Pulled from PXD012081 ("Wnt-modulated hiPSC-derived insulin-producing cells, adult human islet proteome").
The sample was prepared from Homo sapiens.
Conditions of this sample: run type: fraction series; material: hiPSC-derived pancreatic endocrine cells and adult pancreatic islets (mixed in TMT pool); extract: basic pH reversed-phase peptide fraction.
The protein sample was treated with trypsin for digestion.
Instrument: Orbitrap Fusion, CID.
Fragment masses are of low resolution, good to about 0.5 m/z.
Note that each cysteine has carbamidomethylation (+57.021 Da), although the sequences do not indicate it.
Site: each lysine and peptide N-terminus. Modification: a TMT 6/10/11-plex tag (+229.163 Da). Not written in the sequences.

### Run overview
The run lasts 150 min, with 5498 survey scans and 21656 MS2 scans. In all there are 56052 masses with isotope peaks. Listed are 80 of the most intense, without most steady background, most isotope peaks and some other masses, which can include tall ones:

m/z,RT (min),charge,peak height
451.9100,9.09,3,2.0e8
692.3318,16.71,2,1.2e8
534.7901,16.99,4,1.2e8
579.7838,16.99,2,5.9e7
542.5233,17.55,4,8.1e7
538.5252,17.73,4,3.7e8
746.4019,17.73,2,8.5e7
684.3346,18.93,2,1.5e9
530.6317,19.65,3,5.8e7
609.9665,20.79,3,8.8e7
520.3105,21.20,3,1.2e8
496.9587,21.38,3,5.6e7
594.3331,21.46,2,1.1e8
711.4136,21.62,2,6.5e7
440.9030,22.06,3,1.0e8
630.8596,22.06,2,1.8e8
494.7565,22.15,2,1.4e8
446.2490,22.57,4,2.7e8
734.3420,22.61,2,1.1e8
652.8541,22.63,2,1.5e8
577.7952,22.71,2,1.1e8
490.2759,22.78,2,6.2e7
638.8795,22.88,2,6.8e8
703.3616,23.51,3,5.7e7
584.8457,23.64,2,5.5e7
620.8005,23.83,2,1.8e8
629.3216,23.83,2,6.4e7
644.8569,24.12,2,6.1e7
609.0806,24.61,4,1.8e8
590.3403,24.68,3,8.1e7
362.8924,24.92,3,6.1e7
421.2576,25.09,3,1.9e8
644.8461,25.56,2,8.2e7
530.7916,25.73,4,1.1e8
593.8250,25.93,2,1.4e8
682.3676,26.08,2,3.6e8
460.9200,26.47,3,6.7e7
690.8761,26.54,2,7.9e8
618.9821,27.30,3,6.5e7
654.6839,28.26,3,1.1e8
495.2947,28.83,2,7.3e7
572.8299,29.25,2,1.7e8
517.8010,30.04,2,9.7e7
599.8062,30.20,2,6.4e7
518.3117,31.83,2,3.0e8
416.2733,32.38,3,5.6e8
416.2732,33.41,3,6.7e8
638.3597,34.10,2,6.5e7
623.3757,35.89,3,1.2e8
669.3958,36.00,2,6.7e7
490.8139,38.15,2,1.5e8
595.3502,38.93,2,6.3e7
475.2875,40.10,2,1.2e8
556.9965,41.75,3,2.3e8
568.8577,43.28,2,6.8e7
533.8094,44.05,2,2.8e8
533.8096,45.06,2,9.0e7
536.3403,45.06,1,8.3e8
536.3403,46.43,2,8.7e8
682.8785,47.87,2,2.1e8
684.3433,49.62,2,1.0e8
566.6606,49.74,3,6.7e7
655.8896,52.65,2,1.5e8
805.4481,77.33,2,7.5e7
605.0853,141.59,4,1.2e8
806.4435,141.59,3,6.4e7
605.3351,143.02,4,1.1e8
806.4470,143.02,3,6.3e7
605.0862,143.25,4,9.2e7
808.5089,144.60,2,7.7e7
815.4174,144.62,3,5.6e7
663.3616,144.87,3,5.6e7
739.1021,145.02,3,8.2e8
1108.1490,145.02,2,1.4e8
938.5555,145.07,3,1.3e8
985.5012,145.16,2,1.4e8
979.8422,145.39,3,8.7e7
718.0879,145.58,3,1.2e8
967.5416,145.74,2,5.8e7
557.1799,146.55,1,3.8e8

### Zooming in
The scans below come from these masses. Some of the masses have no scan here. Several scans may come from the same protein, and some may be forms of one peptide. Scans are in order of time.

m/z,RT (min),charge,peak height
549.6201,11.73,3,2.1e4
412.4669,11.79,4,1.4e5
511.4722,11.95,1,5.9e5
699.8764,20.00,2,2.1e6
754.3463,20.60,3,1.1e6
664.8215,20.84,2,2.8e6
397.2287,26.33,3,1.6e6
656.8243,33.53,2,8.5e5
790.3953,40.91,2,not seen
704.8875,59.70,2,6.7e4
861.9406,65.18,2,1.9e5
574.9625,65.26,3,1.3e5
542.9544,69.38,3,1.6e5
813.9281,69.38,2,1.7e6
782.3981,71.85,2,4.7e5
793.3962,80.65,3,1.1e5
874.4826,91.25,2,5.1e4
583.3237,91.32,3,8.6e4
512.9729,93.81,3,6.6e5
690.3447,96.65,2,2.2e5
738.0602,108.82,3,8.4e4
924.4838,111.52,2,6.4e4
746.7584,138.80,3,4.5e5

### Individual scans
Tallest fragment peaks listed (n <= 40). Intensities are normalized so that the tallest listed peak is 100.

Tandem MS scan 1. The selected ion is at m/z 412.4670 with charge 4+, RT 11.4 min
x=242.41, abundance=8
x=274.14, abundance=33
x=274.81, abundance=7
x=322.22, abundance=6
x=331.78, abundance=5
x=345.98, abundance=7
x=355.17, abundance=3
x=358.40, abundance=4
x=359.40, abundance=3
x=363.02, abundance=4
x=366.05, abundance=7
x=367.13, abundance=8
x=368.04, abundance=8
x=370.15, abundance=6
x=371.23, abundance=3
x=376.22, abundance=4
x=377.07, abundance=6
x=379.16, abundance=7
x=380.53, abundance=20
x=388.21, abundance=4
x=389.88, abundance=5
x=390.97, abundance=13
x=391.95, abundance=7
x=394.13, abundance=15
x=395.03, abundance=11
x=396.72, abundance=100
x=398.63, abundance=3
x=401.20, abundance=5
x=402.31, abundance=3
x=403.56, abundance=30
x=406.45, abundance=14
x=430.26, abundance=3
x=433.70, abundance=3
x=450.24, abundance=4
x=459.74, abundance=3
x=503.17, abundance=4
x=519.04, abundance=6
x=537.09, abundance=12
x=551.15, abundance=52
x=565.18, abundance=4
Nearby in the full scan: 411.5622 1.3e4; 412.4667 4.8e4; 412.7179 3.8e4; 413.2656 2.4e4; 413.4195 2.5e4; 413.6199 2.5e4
Best candidate: AM[Oxidation]APLHPHPAGM[Oxidation]R 0.98
From: Polymerase delta-interacting protein 3 (POLDIP3, Q9BY77)
Explained peaks:
274.14	y5^2+
322.22	y2
379.16	y3
390.97	y7^2+
450.24	y4
551.15	b8^2+

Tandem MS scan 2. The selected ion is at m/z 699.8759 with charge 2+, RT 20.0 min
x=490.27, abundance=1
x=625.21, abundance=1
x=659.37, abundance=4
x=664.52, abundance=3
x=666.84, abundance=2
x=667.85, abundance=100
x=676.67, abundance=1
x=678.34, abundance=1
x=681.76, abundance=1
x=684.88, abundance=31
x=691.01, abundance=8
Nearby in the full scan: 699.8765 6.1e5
Best candidate: QQM[Oxidation]FENK 0.60
From: STE20-like serine/threonine-protein kinase (SLK, Q9H2G2), if the peptide is right
Explained peaks:
691.01	precursor-18^2+

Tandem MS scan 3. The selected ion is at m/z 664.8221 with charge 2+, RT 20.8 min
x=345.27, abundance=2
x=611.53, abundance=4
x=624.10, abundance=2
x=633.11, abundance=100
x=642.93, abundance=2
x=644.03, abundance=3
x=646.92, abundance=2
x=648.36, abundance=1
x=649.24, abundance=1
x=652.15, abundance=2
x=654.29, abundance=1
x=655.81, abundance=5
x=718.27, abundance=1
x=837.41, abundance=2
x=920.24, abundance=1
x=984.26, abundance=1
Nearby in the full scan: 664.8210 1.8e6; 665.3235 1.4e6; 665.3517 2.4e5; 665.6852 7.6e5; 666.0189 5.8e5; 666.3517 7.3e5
Best candidate: DM[Oxidation]PETSFTR 0.90
From: Afadin (AFDN, P55196)
Explained peaks:
345.27	b1
611.53	y5
655.81	precursor-18^2+
718.27	b4
837.41	y7

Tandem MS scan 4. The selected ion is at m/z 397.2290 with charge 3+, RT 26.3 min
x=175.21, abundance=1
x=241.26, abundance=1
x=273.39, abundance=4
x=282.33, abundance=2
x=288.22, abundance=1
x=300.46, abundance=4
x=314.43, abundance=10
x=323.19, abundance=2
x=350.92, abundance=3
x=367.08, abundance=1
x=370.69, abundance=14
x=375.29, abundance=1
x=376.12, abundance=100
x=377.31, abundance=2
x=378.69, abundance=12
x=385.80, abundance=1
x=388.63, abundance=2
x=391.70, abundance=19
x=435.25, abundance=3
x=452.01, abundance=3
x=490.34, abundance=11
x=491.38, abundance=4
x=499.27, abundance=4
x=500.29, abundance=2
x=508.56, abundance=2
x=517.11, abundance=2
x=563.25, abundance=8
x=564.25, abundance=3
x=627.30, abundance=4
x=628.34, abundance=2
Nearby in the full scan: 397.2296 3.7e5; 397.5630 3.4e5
Best candidate: FLHQM[Oxidation]IR 0.99
From: WASH complex subunit 5 (WASHC5, Q12768)
Explained peaks:
314.43	b3^2+
350.92	y5^2+
378.69	b4^2+
435.25	y3
452.01	b5^2+
490.34	b2
491.38	b2 iso1
499.27	b6-18^2+
508.56	b6^2+
563.25	y4
564.25	y4 iso1
627.30	b3

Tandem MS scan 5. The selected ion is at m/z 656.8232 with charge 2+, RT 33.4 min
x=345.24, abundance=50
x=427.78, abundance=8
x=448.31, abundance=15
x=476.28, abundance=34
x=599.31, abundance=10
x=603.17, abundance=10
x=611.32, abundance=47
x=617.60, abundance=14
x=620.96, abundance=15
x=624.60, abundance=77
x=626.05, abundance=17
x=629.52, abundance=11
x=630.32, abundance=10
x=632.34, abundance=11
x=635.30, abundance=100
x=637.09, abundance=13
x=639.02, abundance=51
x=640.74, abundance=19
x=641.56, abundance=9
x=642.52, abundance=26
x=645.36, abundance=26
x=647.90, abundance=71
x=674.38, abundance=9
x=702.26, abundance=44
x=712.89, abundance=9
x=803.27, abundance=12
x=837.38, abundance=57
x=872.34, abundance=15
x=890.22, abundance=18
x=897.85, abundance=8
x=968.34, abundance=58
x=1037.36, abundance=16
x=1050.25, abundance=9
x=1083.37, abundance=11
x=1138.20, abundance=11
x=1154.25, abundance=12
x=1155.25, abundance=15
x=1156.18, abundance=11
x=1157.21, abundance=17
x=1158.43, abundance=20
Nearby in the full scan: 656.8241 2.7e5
Compared with scan 3, the neutral mass is about 16.00 Da lighter. The peaks in common include that scan's b1, y5 and y7. Moved by the same mass: that scan's b4 to 702.26.
Best candidate: DMPETSFTR 0.99
From: Afadin (AFDN, P55196)
Explained peaks:
345.24	b1
448.31	a2
476.28	b2
611.32	y5
647.90	precursor-18^2+
702.26	b4
803.27	b5
837.38	y7
872.34	b6-18
890.22	b6
968.34	y8
1037.36	b7

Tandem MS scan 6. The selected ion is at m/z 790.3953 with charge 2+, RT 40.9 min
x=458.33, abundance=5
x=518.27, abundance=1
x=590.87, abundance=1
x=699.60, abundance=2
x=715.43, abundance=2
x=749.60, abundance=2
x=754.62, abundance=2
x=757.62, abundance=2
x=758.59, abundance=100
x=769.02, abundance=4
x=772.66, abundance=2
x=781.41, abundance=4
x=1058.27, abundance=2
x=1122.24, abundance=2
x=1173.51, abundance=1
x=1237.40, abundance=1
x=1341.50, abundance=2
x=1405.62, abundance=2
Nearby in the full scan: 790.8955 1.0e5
Best candidate: IDQISM[Oxidation]EEVDR 0.90
From: Developmentally-regulated GTP-binding protein 2 (DRG2, P55039)
Explained peaks:
458.33	b2
518.27	y4
758.59	a5
781.41	precursor-18^2+
1173.51	b8-18
1405.62	b10

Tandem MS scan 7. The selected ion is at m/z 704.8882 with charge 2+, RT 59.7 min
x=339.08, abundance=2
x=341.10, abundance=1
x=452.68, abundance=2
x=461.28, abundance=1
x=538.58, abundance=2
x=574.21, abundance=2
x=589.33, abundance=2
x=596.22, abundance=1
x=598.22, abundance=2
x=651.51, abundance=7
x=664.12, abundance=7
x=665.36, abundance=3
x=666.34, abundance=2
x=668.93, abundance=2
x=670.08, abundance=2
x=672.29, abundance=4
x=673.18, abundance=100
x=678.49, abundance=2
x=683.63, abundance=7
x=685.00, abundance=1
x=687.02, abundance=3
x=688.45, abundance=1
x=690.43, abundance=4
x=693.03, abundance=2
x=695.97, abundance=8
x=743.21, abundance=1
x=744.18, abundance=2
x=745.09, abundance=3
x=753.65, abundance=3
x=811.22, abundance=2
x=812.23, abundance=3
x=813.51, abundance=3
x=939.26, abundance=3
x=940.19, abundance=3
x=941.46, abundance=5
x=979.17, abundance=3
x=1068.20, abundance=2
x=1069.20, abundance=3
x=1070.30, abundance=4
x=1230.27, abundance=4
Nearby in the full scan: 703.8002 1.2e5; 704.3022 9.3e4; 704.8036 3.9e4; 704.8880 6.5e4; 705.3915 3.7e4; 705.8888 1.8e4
Best candidate: SAGEVLM[Oxidation]TISR 0.25 / APAESSSSSK 0.10
The evidence is split between these peptides.
From: WD repeat and FYVE domain-containing protein 3 (WDFY3, Q8IZQ1), if the peptide is right
Explained peaks, assuming the first:
673.18	b5
695.97	precursor-18^2+

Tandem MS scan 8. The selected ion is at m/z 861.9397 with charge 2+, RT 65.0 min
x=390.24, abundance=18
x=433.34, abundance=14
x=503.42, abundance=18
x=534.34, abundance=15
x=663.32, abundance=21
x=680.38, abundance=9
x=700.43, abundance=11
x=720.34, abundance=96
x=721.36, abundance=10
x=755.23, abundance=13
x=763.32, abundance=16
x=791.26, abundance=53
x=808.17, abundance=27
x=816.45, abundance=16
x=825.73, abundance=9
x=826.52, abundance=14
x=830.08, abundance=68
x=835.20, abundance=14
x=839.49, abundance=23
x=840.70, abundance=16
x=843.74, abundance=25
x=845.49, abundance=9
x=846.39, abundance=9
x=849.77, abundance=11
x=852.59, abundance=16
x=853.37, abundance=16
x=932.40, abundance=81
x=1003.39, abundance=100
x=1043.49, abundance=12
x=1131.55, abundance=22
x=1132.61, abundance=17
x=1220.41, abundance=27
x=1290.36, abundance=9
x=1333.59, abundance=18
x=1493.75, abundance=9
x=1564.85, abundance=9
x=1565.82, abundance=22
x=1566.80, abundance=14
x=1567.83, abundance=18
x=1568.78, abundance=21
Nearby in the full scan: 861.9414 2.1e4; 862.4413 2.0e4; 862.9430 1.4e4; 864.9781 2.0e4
Best candidate: CICQPDWTGK 0.99
From: Disintegrin and metalloproteinase domain-containing protein 11 (ADAM11, O75078)
Explained peaks:
390.24	b1
433.34	y2
503.42	b2
534.34	y3
663.32	b3
720.34	y4
721.36	y4 iso1
763.32	a4
791.26	b4
835.20	y5
932.40	y6
1003.39	b6
1043.49	y7-17
1220.41	y8
1290.36	b8
1333.59	y9

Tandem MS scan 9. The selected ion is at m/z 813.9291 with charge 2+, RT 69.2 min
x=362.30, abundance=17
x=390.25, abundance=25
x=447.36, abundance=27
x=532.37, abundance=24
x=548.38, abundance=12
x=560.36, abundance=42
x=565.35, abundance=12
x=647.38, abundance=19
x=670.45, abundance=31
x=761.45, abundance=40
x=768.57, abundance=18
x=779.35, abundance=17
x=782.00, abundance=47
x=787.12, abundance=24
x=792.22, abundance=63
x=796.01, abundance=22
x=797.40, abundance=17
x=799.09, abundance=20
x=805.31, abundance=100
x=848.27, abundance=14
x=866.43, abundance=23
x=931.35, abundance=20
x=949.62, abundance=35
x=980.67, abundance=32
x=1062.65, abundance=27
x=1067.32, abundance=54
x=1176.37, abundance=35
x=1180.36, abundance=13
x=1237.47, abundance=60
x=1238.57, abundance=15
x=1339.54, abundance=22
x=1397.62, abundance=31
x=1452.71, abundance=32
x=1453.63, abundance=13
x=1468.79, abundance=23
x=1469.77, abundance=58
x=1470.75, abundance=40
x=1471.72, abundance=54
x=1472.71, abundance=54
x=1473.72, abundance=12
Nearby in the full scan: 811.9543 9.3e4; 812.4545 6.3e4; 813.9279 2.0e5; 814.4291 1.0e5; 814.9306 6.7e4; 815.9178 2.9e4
Best candidate: CGLSNSTLNYLR 0.99
From: LIM domain-binding protein 1 (LDB1, Q86U70)
Explained peaks:
362.30	a1
390.25	b1
447.36	b2
532.37	a3
548.38	y4-17
560.36	b3
565.35	y4
647.38	b4
761.45	b5
779.35	y6
805.31	precursor-18^2+
848.27	b6
866.43	y7
931.35	b7-18
949.62	b7
980.67	y8
1062.65	b8
1067.32	y9
1237.47	y11
1238.57	y11 iso1
1339.54	b10
1452.71	b11
1453.63	b11 iso1

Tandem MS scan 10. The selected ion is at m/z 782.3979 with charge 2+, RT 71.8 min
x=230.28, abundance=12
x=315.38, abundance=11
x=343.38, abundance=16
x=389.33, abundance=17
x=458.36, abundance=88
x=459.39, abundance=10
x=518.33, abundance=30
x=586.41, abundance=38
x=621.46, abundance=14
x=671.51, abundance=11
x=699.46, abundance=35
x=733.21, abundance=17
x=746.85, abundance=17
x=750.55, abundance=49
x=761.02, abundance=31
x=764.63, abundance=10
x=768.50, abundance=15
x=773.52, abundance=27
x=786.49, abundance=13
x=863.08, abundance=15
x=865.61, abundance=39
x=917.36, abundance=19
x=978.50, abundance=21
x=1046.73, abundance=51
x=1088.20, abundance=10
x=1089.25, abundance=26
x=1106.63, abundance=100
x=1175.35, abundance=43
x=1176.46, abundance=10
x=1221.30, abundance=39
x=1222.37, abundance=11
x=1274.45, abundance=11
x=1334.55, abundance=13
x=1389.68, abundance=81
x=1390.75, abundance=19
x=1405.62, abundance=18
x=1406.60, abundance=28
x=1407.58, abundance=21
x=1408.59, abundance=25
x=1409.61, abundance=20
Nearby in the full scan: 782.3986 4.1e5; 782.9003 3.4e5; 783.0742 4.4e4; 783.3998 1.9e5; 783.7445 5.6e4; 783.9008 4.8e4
Compared with scan 6, this peptide measures about 15.99 Da lighter. Recurring here: scan 6's b2 and y4. Shifted by that mass: that scan's b10 to 1389.68.
Best candidate: IDQISMEEVDR 0.99
From: Developmentally-regulated GTP-binding protein 2 (DRG2, P55039)
Explained peaks:
315.38	a1
343.38	b1
389.33	y3
458.36	b2
459.39	b2 iso1
518.33	y4
586.41	b3
671.51	a4
699.46	b4
768.50	b5-18
773.52	precursor-18^2+
786.49	b5
865.61	y7
917.36	b6
978.50	y8
1046.73	b7
1106.63	y9
1175.35	b8
1176.46	b8 iso1
1221.30	y10
1222.37	y10 iso1
1389.68	b10
1390.75	b10 iso1

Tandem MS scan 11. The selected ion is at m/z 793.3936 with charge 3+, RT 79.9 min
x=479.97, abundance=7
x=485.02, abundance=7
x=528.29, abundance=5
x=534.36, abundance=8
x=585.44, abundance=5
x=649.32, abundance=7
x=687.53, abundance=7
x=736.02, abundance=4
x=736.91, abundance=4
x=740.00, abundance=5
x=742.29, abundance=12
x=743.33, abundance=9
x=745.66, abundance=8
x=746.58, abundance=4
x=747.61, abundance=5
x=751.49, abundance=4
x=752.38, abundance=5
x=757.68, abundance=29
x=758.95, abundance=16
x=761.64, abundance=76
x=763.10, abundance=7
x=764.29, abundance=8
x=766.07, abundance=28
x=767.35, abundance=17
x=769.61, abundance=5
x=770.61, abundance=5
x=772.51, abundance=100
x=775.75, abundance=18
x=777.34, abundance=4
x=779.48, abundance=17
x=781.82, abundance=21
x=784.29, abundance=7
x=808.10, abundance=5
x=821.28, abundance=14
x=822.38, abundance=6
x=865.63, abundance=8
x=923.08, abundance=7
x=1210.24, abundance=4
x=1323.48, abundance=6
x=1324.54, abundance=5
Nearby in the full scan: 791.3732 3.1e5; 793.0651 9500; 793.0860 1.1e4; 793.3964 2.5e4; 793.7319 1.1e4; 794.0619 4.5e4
Best candidate: IM[Oxidation]LFTNEDNPHGN[Deamidated]DSAK 0.75
From: X-ray repair cross-complementing protein 6 (XRCC6, P12956), if the peptide is right
Explained peaks:
528.29	y8^2+
534.36	y3
649.32	y4
779.48	b11^2+
808.10	b12^2+
821.28	y6
822.38	y6 iso1
865.63	b13^2+
923.08	b14^2+
1323.48	b9
1324.54	b9 iso1

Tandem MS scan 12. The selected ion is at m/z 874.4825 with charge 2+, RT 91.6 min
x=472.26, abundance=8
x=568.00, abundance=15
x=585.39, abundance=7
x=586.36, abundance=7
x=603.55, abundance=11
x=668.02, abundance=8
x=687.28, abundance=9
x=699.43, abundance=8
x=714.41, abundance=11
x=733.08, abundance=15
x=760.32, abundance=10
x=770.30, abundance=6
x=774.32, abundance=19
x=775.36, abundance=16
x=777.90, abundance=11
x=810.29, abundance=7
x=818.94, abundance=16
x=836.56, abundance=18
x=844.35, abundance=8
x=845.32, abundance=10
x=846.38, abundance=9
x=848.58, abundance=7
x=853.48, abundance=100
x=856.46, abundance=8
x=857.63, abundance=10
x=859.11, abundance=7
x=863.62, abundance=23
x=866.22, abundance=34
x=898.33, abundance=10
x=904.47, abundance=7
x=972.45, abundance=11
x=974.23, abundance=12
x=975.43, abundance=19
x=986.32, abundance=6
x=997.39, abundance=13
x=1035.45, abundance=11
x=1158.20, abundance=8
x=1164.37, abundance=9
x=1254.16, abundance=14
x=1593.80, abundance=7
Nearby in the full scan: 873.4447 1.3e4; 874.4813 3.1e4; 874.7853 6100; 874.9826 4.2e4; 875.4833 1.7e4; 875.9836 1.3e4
Best candidate: ELLEMEPETAK 0.99
From: Endoribonuclease Dicer (DICER1, Q9UPY3)
Explained peaks:
472.26	b2
585.39	b3
714.41	b4
774.32	y5
845.32	b5
866.22	precursor-17^2+
974.23	b6

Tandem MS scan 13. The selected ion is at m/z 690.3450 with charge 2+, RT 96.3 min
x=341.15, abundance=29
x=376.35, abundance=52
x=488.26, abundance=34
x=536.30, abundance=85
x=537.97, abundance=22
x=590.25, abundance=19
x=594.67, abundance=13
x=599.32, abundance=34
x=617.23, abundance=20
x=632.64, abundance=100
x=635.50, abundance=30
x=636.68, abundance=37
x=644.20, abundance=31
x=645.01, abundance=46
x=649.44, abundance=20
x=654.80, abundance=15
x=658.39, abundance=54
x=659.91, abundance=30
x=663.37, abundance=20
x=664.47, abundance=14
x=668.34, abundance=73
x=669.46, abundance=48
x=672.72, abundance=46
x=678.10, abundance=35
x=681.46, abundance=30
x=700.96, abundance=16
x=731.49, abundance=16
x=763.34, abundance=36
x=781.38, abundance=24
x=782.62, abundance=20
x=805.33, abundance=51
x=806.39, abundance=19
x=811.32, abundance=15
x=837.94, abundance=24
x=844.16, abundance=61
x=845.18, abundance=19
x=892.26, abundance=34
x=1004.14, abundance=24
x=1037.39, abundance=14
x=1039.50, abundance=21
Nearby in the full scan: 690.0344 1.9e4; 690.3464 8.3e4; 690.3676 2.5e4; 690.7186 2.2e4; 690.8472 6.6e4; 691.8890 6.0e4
Best candidate: unidentified

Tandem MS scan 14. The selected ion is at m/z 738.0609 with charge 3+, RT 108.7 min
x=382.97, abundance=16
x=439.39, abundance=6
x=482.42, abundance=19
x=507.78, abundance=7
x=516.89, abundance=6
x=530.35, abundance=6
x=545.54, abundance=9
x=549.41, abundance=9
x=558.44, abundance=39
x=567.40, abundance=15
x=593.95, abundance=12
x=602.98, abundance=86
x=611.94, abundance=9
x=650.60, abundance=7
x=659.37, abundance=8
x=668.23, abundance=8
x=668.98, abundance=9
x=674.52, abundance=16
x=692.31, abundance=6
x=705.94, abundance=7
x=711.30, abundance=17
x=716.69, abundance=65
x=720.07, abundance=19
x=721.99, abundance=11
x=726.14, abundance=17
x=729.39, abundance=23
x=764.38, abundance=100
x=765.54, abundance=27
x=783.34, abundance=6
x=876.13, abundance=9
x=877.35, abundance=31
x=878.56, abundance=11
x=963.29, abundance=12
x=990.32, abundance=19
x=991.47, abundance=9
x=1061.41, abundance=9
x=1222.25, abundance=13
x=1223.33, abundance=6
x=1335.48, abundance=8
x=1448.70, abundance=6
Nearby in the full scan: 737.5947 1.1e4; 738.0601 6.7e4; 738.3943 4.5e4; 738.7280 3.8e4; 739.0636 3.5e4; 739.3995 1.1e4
Best candidate: DSLESDSSTAIIPHELIR 0.99
From: Suppressor of fused homolog (SUFU, Q9UMX1)
Explained peaks:
382.97	y6^2+ or y3-18
439.39	y7^2+
530.35	y4
567.40	b9-18^2+
602.98	b10-18^2+
611.94	b10^2+
659.37	b11-18^2+
668.23	b11^2+
668.98	y12^2+
726.14	y13^2+
764.38	y6
765.54	y6 iso1
876.13	b6
877.35	y7
963.29	b7
990.32	y8
991.47	y8 iso1
1061.41	y9
1222.25	b10
1223.33	b10 iso1
1335.48	b11
1448.70	b12

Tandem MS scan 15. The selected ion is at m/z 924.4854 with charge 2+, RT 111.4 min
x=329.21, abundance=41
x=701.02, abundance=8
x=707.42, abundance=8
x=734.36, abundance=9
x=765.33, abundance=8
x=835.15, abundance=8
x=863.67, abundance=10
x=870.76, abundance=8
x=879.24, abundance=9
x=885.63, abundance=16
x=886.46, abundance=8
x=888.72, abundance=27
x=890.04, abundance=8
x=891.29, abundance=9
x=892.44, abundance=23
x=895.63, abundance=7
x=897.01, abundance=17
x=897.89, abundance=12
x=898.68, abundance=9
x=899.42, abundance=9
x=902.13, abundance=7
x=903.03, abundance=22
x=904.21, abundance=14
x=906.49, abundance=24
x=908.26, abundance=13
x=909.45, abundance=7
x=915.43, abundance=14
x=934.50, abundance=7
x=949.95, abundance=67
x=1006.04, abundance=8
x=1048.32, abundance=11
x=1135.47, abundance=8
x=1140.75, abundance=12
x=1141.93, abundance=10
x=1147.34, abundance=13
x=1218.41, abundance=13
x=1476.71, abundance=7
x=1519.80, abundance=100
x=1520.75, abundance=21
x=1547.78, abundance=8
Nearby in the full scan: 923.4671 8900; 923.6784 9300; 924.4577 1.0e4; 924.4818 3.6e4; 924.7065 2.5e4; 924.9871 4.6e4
Best candidate: AAGTGFTVNVAWN[Deamidated]GPR 0.99
From: Protein deacetylase HDAC6 (HDAC6, Q9UBN7)
Explained peaks:
329.21	y3
701.02	y6
734.36	b6
765.33	y15-18^2+
835.15	b7
906.49	a8
915.43	precursor-18^2+
934.50	b8
1048.32	b9
1147.34	b10
1218.41	b11
1476.71	y14
1519.80	b13
1520.75	b13 iso1
1547.78	y15

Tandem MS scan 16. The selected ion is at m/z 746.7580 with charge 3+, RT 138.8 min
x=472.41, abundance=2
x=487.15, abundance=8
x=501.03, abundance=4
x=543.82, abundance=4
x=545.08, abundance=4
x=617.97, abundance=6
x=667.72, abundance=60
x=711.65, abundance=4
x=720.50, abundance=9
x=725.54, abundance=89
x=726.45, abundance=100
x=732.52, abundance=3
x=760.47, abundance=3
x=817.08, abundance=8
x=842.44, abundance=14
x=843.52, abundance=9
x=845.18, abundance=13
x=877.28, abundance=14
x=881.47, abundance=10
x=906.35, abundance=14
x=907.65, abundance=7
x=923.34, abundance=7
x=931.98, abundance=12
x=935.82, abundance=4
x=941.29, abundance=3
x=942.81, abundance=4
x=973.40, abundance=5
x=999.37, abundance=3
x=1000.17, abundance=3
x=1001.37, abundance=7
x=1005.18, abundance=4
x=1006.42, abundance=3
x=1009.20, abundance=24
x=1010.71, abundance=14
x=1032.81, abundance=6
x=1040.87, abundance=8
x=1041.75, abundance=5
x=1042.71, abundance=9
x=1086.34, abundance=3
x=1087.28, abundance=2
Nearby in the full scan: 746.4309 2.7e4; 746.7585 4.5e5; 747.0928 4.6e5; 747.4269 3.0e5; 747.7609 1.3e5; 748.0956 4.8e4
Best candidate: M[Oxidation]TELADVFSGVKPLTR 0.99
From: WASH complex subunit 5 (WASHC5, Q12768)
Explained peaks:
543.82	y8^2+
720.50	b4
877.28	b12^2+
881.47	y14^2+
906.35	b6
931.98	y15^2+
1032.81	b15^2+

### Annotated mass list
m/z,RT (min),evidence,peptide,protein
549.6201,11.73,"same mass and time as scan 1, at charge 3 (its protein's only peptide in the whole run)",AM[Oxidation]APLHPHPAGM[Oxidation]R,POLDIP3 (rests on one peptide)
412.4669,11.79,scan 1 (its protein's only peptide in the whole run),AM[Oxidation]APLHPHPAGM[Oxidation]R,POLDIP3 (rests on one peptide)
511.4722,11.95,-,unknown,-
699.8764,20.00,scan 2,QQM[Oxidation]FENK (uncertain),"SLK, if the peptide is right"
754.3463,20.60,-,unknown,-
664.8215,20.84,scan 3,DM[Oxidation]PETSFTR,AFDN
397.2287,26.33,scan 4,FLHQM[Oxidation]IR,WASHC5
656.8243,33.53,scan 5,DMPETSFTR,AFDN
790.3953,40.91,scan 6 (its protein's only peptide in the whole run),IDQISM[Oxidation]EEVDR,DRG2 (rests on one peptide)
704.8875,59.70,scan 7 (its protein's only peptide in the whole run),SAGEVLM[Oxidation]TISR (only a guess),"WDFY3, if the peptide is right (rests on one peptide)"
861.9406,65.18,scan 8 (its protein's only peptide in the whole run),CICQPDWTGK,ADAM11 (rests on one peptide)
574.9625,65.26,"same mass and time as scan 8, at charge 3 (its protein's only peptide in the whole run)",CICQPDWTGK,ADAM11 (rests on one peptide)
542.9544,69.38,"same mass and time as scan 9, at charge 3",CGLSNSTLNYLR,LDB1
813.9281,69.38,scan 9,CGLSNSTLNYLR,LDB1
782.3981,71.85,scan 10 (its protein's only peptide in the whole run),IDQISMEEVDR,DRG2 (rests on one peptide)
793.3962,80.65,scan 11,IM[Oxidation]LFTNEDNPHGN[Deamidated]DSAK (uncertain),"XRCC6, if the peptide is right"
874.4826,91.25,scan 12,ELLEMEPETAK,DICER1
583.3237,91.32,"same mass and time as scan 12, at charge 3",ELLEMEPETAK,DICER1
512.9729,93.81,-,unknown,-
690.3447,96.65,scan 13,unknown,-
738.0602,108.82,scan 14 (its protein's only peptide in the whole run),DSLESDSSTAIIPHELIR,SUFU (rests on one peptide)
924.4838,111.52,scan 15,AAGTGFTVNVAWN[Deamidated]GPR,HDAC6
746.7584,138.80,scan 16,M[Oxidation]TELADVFSGVKPLTR,WASHC5

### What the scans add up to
- Scans 4 and 16: 2 peptides of WASH complex subunit 5 (WASHC5, Q12768). These scans cover residues 450-465 and 530-536 of its 1159 residues.